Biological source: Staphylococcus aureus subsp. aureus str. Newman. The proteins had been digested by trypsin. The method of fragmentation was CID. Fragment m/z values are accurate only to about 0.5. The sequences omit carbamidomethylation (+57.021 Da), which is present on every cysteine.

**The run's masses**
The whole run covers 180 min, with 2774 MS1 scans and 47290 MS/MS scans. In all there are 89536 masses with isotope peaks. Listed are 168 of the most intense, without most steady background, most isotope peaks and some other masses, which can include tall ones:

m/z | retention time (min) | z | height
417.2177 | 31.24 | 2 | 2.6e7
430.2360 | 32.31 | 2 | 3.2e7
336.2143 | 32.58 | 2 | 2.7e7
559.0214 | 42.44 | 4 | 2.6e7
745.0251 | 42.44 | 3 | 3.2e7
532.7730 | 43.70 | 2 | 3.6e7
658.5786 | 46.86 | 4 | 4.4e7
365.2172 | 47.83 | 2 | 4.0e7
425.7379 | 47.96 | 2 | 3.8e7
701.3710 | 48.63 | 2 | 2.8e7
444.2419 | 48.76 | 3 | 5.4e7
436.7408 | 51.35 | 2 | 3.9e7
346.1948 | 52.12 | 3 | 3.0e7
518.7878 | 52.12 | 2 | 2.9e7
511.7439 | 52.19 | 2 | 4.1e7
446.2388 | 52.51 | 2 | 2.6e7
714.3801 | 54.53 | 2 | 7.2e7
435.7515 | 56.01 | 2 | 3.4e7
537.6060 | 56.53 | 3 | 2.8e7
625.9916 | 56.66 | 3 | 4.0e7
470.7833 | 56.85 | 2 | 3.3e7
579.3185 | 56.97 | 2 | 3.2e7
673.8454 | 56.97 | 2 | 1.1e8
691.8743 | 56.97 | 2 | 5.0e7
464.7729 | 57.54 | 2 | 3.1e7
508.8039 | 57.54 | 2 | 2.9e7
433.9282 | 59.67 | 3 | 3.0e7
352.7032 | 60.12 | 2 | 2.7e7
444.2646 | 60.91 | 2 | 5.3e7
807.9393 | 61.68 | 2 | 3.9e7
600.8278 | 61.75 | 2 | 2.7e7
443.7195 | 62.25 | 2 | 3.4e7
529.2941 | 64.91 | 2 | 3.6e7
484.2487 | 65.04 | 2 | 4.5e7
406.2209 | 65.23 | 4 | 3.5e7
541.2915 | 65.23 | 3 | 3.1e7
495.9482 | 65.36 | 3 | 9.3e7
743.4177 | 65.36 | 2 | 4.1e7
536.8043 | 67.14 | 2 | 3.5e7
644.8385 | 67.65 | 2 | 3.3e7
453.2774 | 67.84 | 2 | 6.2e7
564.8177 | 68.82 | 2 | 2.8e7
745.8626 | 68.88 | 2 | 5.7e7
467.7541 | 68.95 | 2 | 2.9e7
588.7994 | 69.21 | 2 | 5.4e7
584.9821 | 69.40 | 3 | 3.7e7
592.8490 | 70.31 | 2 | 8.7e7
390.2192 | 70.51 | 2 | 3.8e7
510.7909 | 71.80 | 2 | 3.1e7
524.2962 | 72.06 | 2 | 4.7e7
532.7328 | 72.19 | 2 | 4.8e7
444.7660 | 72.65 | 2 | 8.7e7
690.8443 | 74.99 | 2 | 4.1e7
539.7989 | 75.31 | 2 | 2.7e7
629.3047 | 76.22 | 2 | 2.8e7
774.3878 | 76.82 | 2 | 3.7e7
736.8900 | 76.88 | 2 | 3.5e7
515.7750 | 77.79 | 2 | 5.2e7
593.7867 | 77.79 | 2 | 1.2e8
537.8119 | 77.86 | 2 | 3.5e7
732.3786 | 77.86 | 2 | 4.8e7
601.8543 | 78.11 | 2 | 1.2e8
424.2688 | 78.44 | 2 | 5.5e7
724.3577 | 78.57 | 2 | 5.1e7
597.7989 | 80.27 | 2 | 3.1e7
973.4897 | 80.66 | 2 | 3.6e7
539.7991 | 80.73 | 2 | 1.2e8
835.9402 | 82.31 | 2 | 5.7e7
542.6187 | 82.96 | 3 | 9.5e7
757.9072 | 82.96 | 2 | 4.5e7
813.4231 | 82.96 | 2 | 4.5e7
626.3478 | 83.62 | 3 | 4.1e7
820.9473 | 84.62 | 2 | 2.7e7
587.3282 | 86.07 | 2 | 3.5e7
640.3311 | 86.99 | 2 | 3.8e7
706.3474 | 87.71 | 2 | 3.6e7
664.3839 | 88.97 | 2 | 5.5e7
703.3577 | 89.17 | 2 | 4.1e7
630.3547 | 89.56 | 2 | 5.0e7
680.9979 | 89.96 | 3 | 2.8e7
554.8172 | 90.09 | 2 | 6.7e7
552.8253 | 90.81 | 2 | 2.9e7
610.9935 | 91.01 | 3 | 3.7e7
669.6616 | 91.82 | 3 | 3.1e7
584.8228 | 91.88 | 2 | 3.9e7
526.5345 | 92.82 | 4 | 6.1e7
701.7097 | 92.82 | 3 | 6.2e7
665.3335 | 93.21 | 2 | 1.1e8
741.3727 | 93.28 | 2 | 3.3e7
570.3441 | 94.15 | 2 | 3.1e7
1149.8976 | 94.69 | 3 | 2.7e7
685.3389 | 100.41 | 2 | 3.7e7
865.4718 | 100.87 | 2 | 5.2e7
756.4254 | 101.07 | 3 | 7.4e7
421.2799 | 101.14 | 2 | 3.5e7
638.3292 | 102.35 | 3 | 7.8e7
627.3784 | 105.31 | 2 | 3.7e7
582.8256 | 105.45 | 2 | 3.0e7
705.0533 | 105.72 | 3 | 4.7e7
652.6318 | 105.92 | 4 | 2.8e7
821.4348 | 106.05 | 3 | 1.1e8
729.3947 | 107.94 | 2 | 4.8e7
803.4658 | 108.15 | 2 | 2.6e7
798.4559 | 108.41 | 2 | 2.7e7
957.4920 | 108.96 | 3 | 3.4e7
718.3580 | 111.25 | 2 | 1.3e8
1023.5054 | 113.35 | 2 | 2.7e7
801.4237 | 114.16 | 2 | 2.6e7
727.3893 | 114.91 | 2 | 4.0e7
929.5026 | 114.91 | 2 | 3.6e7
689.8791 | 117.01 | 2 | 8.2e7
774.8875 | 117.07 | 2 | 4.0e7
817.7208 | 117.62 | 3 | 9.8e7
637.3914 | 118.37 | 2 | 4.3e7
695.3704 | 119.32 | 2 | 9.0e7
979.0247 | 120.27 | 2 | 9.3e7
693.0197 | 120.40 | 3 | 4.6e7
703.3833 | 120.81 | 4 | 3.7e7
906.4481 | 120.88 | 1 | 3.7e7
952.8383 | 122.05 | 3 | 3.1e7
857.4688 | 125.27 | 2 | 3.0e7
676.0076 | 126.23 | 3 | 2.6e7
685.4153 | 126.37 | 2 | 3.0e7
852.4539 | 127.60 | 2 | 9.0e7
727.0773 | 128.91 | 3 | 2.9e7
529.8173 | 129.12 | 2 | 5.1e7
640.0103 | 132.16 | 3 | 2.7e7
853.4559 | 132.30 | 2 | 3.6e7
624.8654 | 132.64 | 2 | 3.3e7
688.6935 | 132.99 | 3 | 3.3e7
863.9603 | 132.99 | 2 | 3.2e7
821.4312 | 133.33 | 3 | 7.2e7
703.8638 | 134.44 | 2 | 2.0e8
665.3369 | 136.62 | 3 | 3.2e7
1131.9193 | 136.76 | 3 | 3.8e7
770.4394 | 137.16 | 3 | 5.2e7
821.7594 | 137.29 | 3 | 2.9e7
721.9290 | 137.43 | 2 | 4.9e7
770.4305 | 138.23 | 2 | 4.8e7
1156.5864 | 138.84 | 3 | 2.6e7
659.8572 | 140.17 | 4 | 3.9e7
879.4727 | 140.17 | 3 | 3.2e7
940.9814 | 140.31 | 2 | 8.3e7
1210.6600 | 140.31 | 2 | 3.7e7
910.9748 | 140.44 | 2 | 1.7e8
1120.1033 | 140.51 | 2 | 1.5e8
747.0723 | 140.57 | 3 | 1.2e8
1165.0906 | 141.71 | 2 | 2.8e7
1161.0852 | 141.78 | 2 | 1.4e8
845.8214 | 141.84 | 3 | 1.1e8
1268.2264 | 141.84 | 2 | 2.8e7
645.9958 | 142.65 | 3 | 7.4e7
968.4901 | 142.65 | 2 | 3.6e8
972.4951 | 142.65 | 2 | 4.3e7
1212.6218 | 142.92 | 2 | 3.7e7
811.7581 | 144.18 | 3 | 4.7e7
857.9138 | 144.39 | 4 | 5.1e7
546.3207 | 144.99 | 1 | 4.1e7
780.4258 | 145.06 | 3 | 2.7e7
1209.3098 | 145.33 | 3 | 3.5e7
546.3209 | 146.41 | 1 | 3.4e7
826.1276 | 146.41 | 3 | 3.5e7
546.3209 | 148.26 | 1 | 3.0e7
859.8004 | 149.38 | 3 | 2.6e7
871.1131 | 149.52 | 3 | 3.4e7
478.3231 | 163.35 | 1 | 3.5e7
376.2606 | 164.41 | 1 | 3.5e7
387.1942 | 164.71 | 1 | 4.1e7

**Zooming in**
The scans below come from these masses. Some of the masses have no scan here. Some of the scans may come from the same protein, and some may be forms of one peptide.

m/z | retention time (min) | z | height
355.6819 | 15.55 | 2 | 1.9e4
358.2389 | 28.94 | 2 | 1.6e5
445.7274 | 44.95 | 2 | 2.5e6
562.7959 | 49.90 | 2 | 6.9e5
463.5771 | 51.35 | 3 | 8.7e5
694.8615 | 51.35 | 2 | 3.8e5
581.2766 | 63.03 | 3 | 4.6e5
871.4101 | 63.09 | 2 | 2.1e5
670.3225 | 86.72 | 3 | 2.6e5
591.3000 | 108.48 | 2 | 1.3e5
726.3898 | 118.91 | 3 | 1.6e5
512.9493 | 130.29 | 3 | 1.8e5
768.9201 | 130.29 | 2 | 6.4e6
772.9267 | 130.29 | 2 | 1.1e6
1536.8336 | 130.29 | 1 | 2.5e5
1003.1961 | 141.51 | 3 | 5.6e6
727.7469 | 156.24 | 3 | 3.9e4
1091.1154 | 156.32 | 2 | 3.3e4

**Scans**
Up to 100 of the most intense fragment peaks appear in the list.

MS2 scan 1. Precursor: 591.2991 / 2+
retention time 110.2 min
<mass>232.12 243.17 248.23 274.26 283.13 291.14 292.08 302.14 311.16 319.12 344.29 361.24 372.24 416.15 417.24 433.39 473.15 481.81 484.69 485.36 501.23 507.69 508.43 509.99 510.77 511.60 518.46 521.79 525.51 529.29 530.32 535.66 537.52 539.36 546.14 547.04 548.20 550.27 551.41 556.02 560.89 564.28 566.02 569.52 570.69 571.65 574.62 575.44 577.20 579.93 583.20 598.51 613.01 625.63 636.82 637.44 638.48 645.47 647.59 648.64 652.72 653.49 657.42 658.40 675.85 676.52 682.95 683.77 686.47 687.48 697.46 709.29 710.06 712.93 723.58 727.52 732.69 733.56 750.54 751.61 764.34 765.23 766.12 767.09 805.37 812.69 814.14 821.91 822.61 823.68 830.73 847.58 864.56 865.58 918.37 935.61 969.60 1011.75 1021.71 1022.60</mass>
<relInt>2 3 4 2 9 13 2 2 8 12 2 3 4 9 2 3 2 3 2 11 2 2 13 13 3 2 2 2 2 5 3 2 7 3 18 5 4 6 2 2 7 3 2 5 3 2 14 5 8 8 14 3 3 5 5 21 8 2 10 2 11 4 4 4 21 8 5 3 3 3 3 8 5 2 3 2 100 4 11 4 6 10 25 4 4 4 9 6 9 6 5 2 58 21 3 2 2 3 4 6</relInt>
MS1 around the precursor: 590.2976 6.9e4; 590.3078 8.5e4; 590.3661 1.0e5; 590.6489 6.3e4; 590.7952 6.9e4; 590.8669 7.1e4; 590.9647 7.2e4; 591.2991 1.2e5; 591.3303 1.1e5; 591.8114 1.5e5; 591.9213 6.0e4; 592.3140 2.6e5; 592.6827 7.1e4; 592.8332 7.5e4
Peaks accounted for: -
Proposed peptides: unassigned

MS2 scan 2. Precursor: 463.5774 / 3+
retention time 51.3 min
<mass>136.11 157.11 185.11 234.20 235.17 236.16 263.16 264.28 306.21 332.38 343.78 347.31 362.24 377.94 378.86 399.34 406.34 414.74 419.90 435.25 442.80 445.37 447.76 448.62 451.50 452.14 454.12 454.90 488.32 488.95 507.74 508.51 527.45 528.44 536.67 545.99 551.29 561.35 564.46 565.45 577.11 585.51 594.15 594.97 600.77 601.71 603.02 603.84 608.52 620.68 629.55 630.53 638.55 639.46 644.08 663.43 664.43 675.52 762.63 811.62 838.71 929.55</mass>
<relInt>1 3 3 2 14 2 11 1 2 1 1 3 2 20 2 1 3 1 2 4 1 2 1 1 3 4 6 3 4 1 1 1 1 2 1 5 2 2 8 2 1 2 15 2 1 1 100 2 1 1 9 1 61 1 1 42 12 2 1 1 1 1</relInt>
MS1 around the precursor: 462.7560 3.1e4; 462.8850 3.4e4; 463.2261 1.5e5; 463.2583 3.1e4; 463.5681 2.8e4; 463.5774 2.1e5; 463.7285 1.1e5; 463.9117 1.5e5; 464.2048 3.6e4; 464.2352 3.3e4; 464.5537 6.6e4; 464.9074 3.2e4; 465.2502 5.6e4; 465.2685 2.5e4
Peaks accounted for:
a2 157.11
b2 185.11
y3 347.31
y8^2 488.32
y9^2 545.99
y10-18^2 or y10-17^2 594.15
y10^2 603.02
y11-18^2 629.55
y11^2 638.55
Proposed peptides:
  LANDHYNTLISK [99%]
Source protein: Phage protein (NWMN_0264, A0A0H3KDR8)

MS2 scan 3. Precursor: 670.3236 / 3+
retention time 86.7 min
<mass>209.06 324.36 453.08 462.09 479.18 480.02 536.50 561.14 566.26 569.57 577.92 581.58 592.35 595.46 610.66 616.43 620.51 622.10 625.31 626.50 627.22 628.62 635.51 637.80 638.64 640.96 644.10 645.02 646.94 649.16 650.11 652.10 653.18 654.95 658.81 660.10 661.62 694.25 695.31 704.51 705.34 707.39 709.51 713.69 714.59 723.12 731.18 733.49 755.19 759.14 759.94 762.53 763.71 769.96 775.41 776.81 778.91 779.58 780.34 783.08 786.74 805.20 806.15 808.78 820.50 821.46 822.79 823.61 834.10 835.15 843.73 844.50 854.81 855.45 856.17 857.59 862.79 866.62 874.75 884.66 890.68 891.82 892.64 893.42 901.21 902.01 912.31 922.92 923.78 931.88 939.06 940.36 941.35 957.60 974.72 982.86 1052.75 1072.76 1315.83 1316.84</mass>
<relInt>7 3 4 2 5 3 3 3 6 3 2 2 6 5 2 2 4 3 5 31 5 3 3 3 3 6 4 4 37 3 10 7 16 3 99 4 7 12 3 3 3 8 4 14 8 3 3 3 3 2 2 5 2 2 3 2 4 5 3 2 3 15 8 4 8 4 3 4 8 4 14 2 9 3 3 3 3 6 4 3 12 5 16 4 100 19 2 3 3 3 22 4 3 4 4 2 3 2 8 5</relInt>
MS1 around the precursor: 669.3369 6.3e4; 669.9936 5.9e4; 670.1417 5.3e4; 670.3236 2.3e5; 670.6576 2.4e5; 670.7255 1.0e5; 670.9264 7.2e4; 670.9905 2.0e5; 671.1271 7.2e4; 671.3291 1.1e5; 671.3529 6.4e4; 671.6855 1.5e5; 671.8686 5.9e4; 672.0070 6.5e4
Peaks accounted for:
b2 209.06
b4 453.08
b5 566.26
y5 592.35
y16^3 646.94
y11^2 658.81
b6 694.25
b6+i 695.31
y6 707.39
y12-18^2 or y12-17^2 713.69
y7 820.50
y7+i 821.46
y14^2 843.73
y15^2 901.21
y8 957.60
y11 1315.83
y11+i 1316.84
Proposed peptides:
  AHDEIQPFNHLDLNSMK [99%]
Source protein: Phage protein (NWMN_0264, A0A0H3KDR8)

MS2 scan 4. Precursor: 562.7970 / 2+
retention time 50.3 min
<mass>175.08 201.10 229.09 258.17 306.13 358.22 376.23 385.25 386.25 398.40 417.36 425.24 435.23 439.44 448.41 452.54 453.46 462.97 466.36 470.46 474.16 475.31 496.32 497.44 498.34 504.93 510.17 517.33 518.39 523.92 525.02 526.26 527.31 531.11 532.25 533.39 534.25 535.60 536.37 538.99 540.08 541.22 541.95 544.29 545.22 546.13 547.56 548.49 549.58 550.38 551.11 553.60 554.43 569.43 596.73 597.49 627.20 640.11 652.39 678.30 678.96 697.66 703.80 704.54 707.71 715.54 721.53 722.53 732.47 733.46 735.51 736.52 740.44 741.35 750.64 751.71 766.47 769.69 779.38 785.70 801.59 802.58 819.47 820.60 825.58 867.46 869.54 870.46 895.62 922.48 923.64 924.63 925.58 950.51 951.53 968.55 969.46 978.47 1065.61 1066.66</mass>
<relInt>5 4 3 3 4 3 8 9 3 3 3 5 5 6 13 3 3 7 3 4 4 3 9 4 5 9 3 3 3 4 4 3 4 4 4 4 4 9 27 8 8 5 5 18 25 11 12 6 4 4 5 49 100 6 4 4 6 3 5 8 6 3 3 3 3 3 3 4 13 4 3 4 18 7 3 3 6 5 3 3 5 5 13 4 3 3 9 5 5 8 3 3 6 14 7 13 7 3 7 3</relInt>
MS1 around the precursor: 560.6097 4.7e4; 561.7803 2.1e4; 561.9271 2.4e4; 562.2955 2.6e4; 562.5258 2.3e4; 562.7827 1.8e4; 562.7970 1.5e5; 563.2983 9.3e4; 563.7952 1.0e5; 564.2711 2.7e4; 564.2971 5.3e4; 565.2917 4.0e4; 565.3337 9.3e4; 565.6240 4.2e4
Peaks accounted for:
y1 175.08
y2 306.13
y3-17 376.23
b3 385.25
b3+i 386.25
b4 498.34
p-18^2 553.60
b5 569.43
b6 732.47
b6+i 733.46
y6 740.44
y6+i 741.35
b7 819.47
b7+i 820.60
y7 869.54
y7+i 870.46
b8 950.51
y8 968.55
y8+i 969.46
Proposed peptides:
  RVEIAYSMR [99%]
Source protein: Phage protein (NWMN_0264, A0A0H3KDR8)

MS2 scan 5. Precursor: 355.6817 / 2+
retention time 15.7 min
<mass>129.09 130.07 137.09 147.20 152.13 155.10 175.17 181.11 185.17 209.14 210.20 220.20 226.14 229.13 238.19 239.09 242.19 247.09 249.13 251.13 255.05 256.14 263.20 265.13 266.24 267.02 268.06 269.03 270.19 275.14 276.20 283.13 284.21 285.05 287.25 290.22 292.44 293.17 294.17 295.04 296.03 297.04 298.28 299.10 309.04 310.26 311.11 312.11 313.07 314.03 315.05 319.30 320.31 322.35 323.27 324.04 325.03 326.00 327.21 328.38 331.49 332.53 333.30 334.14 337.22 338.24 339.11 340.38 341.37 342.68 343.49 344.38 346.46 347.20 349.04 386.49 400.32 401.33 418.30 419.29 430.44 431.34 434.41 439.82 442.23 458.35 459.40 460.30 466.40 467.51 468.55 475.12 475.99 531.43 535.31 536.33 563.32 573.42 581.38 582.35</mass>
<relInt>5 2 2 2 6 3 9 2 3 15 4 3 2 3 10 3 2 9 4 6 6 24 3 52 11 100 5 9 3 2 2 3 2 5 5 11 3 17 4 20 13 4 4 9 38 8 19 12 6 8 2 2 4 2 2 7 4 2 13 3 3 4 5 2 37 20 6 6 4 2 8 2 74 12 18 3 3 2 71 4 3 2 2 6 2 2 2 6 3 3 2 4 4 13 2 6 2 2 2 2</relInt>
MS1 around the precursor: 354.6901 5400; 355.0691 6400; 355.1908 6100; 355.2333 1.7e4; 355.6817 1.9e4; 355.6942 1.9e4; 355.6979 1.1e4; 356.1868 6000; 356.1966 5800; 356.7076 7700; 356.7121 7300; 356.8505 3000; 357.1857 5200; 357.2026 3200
Peaks accounted for: -
Proposed peptides: none found

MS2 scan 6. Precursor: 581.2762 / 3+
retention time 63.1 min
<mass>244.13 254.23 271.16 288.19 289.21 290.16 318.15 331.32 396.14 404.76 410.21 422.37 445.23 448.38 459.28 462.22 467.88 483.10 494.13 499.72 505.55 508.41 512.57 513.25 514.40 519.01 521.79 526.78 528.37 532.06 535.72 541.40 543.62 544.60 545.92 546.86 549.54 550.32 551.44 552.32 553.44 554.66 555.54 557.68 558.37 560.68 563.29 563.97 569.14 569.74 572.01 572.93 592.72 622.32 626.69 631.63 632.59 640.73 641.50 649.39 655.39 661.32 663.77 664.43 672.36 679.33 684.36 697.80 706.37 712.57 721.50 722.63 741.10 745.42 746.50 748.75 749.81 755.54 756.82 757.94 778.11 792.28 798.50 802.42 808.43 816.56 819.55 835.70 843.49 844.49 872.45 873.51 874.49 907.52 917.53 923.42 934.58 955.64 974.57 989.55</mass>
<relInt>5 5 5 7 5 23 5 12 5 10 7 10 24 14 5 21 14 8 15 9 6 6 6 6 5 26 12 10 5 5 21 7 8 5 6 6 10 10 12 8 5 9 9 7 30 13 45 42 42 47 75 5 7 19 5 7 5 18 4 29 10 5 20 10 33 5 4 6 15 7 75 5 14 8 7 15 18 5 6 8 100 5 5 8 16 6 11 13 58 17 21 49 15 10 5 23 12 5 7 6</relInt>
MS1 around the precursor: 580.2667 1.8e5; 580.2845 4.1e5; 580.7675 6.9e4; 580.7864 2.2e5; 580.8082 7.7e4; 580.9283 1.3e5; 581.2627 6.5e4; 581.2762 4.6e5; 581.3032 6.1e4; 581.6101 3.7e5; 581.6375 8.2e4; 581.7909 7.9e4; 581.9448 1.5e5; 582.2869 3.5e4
Peaks accounted for:
y2 244.13
y3 331.32
b8^2 404.76
y4 445.23
b9^2 or b4-18 462.22
y8^2 467.88
b10-18^2 526.78
b10^2 535.72
y5 558.37
b6 622.32
b12^2 649.39
y6-17 655.39
b7-18 661.32
y6 672.36
b7 679.33
b13^2 706.37
b14^2 749.81
y14^2 757.94
b15^2 798.50
y7-17 802.42
b8 808.43
y7 819.55
b9 923.42
y8 934.58
Proposed peptides:
  NIHDAAGEDFNINSPK [99%]
Source protein: DNA polymerase I (polA, A0A0H3K8Y7)

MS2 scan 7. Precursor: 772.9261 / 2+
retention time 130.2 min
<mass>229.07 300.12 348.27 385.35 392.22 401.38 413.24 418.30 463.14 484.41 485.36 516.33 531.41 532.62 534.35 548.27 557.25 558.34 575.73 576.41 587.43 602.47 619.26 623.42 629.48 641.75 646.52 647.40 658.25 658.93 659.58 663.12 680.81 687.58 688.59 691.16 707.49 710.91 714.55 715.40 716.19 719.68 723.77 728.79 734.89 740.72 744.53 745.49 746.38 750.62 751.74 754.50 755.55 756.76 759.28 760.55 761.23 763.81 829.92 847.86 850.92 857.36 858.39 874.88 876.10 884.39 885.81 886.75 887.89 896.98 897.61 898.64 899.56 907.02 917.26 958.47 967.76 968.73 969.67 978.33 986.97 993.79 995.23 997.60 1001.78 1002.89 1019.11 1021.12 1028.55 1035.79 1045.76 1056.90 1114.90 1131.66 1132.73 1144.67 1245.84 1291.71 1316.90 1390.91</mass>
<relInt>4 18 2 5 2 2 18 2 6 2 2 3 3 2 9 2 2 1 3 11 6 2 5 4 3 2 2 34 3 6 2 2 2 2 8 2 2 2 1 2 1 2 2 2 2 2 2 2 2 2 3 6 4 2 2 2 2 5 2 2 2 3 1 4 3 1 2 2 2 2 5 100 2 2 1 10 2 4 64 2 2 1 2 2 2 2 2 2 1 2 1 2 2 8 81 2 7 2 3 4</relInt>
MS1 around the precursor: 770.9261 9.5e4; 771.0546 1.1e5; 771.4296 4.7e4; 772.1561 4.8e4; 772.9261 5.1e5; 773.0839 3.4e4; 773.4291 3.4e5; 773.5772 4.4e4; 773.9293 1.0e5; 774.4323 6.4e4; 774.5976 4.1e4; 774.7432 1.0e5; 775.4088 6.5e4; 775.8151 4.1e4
Peaks accounted for:
b2 229.07
b3 300.12
a4 385.35
b4 413.24
b5 576.41
y5 587.43
y11^2 623.42
b6-18 629.48
b6 647.40
y12^2 658.93
y6 688.59
y8 898.64
y8+i 899.56
b9 958.47
y9 969.67
y10 1132.73
y11 1245.84
y12 1316.90
b13 1390.91
Proposed peptides:
  DIAIYAPLTGEFVK[+8.0142] [99%]
Source protein: PTS system glucose-specific EIIA component (crr, Q93P61)

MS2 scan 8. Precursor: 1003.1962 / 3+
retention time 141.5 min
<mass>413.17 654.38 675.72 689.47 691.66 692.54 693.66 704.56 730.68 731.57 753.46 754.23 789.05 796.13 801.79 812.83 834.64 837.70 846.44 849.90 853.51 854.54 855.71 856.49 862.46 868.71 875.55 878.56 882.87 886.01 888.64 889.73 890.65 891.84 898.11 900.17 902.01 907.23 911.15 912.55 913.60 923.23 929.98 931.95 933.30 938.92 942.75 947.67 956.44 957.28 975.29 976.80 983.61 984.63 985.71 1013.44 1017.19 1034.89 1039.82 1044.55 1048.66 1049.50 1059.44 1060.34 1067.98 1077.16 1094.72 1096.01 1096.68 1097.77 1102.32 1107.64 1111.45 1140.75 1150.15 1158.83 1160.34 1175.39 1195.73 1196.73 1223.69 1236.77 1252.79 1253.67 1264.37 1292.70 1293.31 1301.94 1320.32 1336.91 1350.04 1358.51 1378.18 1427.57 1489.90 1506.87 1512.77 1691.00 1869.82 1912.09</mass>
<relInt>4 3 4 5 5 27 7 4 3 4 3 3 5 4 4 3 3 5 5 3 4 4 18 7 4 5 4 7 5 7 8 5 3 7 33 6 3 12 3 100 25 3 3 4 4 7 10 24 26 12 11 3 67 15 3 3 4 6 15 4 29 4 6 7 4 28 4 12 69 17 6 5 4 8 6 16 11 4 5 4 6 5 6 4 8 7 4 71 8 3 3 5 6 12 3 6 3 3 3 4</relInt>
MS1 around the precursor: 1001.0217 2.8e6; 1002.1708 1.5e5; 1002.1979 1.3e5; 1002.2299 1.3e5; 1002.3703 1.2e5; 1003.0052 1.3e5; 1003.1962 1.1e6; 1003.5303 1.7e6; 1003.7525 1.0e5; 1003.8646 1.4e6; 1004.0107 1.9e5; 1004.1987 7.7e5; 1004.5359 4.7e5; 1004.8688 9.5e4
Peaks accounted for: -
Proposed peptides: unidentified

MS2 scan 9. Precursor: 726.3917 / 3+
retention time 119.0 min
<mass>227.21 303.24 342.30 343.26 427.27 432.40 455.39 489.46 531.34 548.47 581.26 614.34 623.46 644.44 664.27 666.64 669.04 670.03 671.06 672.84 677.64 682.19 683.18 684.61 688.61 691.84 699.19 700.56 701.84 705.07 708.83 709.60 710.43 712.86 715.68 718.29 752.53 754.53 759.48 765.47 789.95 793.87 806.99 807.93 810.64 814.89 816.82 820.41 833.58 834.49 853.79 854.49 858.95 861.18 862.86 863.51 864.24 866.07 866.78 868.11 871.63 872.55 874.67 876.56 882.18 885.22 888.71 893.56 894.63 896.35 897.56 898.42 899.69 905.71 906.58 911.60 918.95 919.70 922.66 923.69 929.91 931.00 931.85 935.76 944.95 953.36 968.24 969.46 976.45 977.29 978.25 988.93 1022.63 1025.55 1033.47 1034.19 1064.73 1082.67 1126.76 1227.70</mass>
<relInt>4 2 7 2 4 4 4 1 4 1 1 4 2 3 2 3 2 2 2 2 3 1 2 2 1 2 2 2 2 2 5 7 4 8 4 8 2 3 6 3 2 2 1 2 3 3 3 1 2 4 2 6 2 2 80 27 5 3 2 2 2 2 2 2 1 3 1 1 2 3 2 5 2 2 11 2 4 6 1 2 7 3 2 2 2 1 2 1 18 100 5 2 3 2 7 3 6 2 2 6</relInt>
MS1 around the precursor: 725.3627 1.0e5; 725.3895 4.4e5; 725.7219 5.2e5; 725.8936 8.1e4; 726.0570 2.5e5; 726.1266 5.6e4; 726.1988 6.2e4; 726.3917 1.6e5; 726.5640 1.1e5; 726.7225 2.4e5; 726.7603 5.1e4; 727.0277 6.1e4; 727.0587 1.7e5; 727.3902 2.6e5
Peaks accounted for: -
Proposed peptides: unidentified

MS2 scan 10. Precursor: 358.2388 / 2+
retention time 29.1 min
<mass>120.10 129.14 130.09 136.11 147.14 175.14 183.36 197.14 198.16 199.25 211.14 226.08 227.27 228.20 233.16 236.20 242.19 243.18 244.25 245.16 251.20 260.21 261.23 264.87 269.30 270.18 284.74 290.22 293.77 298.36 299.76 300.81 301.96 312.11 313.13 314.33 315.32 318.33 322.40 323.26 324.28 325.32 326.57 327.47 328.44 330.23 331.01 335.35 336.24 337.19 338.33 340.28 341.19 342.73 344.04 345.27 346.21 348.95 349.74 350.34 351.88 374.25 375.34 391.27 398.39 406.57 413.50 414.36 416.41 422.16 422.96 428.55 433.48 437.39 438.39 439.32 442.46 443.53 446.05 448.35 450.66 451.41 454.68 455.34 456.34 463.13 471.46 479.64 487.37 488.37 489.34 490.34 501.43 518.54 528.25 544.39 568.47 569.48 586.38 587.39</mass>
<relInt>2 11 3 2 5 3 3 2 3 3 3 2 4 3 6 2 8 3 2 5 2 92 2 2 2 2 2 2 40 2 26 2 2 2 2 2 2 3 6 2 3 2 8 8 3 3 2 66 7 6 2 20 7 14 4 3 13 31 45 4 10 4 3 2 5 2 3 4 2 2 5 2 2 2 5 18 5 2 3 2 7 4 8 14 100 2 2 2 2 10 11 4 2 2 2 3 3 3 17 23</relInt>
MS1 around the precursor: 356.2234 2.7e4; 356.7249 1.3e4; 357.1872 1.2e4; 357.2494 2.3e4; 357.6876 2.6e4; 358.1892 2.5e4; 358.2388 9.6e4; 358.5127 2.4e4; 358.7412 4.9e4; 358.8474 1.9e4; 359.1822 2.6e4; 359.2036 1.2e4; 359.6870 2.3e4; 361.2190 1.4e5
Peaks accounted for:
b2 or y1-18 129.14
y1 147.14
b3 242.19
y2 260.21
p-18^2 348.95
b5 456.34
y5 587.39
Proposed peptides:
  AGLTILK [50%]
Source protein: Phage tape measure protein (NWMN_1780, A0A0H3KHE8), if the peptide is right

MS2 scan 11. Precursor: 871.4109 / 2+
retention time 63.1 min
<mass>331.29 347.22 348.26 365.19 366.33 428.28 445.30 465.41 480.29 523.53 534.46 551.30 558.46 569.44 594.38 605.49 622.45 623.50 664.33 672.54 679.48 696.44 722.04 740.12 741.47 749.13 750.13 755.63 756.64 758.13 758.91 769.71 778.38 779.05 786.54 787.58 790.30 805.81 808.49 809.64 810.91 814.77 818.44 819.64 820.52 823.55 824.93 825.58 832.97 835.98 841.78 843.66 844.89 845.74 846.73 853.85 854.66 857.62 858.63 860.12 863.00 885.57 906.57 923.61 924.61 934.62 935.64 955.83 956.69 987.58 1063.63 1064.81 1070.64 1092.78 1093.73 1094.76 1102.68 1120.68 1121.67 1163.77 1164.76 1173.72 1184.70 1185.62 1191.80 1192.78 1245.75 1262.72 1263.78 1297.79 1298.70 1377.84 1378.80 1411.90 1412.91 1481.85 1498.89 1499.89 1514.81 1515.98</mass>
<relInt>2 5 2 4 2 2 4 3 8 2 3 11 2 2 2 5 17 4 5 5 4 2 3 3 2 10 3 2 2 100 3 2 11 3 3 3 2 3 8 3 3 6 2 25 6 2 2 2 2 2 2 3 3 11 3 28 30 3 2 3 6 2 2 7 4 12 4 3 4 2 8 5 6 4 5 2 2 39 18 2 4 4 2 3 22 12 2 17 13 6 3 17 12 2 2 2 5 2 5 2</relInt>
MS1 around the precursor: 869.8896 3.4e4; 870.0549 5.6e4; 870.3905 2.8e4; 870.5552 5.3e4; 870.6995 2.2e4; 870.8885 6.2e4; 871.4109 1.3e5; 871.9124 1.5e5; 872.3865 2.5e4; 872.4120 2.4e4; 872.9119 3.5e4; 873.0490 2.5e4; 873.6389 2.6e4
Same neutral mass as scan 6, in a different charge state and at about the same time. Shared peaks include that scan's b9, y3, y4, y5, y6, y7, y8 and y14^2.
Peaks accounted for:
y3 331.29
y4 445.30
b4 480.29
b5-17 534.46
b5 551.30
y5 558.46
b6-17 605.49
b6 622.45
b6+i 623.50
y6 672.54
b7 679.48
y14-18^2 749.13
y14^2 758.13
b8 808.49
b8+i 809.64
y7 819.64
y7+i 820.52
b9-17 906.57
b9 923.61
b9+i 924.61
y8 934.62
y8+i 935.64
y9 1063.63
y9+i 1064.81
b10 1070.64
y10-18 1102.68
y10 1120.68
y10+i 1121.67
y11-18 1173.72
b11 1184.70
y11 1191.80
y11+i 1192.78
y12-17 1245.75
y12 1262.72
y12+i 1263.78
b12 1297.79
b12+i 1298.70
y13 1377.84
y13+i 1378.80
b13 1411.90
b13+i 1412.91
b14-17 1481.85
b14 1498.89
b14+i 1499.89
y14 1514.81
y14+i 1515.98
Proposed peptides:
  NIHDAAGEDFNINSPK [99%]
Source protein: DNA polymerase I (polA, A0A0H3K8Y7)

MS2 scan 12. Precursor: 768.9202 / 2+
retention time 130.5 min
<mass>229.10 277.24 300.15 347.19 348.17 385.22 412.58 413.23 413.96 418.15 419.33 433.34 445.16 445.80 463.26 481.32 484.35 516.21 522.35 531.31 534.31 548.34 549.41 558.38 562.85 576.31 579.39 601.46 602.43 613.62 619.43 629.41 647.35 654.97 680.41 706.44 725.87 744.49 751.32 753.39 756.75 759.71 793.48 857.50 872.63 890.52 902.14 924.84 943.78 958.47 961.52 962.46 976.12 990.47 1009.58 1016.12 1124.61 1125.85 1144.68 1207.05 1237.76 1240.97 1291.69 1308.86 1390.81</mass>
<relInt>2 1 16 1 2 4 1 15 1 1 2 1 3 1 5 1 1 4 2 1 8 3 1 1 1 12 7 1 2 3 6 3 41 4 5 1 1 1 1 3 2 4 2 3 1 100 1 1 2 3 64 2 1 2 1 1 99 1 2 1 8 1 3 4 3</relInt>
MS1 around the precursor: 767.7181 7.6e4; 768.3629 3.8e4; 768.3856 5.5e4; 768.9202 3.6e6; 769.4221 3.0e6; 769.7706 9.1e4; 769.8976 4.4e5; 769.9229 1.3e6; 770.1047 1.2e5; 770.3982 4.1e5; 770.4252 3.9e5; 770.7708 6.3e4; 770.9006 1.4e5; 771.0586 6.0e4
Compared with scan 7, the neutral mass is about 8.01 Da lighter. Recurring here: that scan's b2, b3, b4, b5, b6, b9 and b13. Moved by the same mass: scan 7's y5 to 579.39, y6 to 680.41, y8 to 890.52, y9 to 961.52, y10 to 1124.61.
Peaks accounted for:
b2 229.10
b3 300.15
a4 385.22
b4 413.23
y4 522.35
a5 548.34
b5 576.31
y5 579.39
b6-18 629.41
b6 647.35
y12^2 654.97
y6 680.41
b8 857.50
y8 890.52
b9 958.47
y9 961.52
y9+i 962.46
y10 1124.61
b11 1144.68
y11 1237.76
y12 1308.86
b13 1390.81
Proposed peptides:
  DIAIYAPLTGEFVK [99%]
Source protein: PTS system glucose-specific EIIA component (crr, Q93P61)

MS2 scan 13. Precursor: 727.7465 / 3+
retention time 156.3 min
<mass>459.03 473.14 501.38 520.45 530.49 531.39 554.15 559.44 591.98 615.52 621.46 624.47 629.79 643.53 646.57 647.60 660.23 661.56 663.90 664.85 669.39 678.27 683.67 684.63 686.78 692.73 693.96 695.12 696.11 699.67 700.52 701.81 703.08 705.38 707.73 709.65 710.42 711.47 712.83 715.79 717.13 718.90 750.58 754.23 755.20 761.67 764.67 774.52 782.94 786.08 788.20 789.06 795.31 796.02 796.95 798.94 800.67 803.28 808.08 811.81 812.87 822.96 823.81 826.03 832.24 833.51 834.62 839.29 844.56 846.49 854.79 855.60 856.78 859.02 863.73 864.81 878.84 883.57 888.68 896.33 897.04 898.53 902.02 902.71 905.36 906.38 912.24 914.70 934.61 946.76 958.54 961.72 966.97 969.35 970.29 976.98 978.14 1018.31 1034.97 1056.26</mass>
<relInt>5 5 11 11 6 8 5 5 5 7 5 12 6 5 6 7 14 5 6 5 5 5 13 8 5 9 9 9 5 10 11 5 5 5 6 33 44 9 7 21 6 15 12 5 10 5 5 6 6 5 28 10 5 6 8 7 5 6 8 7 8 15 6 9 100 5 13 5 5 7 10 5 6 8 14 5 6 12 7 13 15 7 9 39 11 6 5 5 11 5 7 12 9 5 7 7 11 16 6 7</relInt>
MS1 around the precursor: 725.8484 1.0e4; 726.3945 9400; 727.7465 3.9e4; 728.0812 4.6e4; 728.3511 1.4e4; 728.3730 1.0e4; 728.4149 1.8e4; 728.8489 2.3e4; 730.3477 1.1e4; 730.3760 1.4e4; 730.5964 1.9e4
Peaks accounted for:
b4-18 501.38
y4 520.45
y5 621.46
b12^2 624.47
b13^2 660.23
y6 750.58
y16^2 832.24
y7 863.73
y7+i 864.81
b17^2 905.36
y8 934.61
Proposed peptides:
  ELYLPAAATFAVAIETFLIK [90%]
Source protein: Phage protein (NWMN_0264, A0A0H3KDR8)

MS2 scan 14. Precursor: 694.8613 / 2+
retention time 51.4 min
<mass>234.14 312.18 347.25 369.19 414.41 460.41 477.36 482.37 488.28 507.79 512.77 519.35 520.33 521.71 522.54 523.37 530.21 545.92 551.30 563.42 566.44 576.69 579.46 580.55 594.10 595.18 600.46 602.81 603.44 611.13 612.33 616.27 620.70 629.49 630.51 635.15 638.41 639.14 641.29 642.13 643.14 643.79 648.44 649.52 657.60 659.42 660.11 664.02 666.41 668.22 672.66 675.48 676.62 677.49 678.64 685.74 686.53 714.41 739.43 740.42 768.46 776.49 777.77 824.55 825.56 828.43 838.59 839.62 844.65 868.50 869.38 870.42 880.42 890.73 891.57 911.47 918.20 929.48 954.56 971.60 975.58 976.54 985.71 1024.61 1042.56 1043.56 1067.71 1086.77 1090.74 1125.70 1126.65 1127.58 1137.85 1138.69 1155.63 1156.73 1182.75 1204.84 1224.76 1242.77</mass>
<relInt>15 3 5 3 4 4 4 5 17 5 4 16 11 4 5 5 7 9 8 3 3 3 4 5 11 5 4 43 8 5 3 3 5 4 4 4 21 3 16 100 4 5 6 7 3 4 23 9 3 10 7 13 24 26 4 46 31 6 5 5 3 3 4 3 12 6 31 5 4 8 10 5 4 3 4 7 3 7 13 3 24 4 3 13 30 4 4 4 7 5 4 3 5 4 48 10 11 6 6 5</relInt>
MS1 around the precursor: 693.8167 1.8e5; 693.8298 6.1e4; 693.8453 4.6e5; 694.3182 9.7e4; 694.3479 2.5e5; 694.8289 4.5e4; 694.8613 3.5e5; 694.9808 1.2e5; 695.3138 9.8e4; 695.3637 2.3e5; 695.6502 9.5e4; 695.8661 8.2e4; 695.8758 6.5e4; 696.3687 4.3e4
The same neutral mass as scan 2, in a different charge state and at about the same time. The peaks in common include that scan's y3, y8^2, y9^2, y10^2 and y11^2.
Peaks accounted for:
y2 234.14
y3 347.25
y4 460.41
y8^2 488.28
y9^2 545.92
b5 551.30
y10-18^2 594.10
y10^2 602.81
y11^2 638.41
y6 675.48
p-18^2 685.74
b6 714.41
b7 828.43
y7 838.59
y7+i 839.62
b8-18 911.47
b8 929.48
y8 975.58
y8+i 976.54
b9-18 1024.61
b9 1042.56
b9+i 1043.56
b10 1155.63
b10+i 1156.73
b11 1242.77
Proposed peptides:
  LANDHYNTLISK [99%]
Source protein: Phage protein (NWMN_0264, A0A0H3KDR8)

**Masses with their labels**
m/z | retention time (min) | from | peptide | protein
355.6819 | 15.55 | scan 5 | unknown | -
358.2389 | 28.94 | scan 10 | AGLTILK (uncertain) | Phage tape measure protein (A0A0H3KHE8), if the peptide is right
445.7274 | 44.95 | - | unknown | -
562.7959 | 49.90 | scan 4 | RVEIAYSMR | Phage protein (A0A0H3KDR8)
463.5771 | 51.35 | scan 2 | LANDHYNTLISK | Phage protein (A0A0H3KDR8)
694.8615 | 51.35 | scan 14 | LANDHYNTLISK | Phage protein (A0A0H3KDR8)
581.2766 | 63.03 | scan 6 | NIHDAAGEDFNINSPK | polA
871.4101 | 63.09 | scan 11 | NIHDAAGEDFNINSPK | polA
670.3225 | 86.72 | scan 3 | AHDEIQPFNHLDLNSMK | Phage protein (A0A0H3KDR8)
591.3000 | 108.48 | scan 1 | unknown | -
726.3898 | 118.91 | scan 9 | unknown | -
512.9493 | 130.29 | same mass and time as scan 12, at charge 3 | DIAIYAPLTGEFVK | crr
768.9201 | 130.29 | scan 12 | DIAIYAPLTGEFVK | crr
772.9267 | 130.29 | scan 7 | DIAIYAPLTGEFVK[+8.0142] | crr
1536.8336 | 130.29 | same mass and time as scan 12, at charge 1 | DIAIYAPLTGEFVK | crr
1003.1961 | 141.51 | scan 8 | unknown | -
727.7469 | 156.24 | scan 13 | ELYLPAAATFAVAIETFLIK | Phage protein (A0A0H3KDR8)
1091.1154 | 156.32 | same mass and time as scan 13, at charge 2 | ELYLPAAATFAVAIETFLIK | Phage protein (A0A0H3KDR8)

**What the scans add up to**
- Scans 2, 3, 4, 13 and 14: 4 peptides of Phage protein (NWMN_0264, A0A0H3KDR8). These scans cover residues 143-154, 163-179, 201-220 and 257-265 of its 310 residues.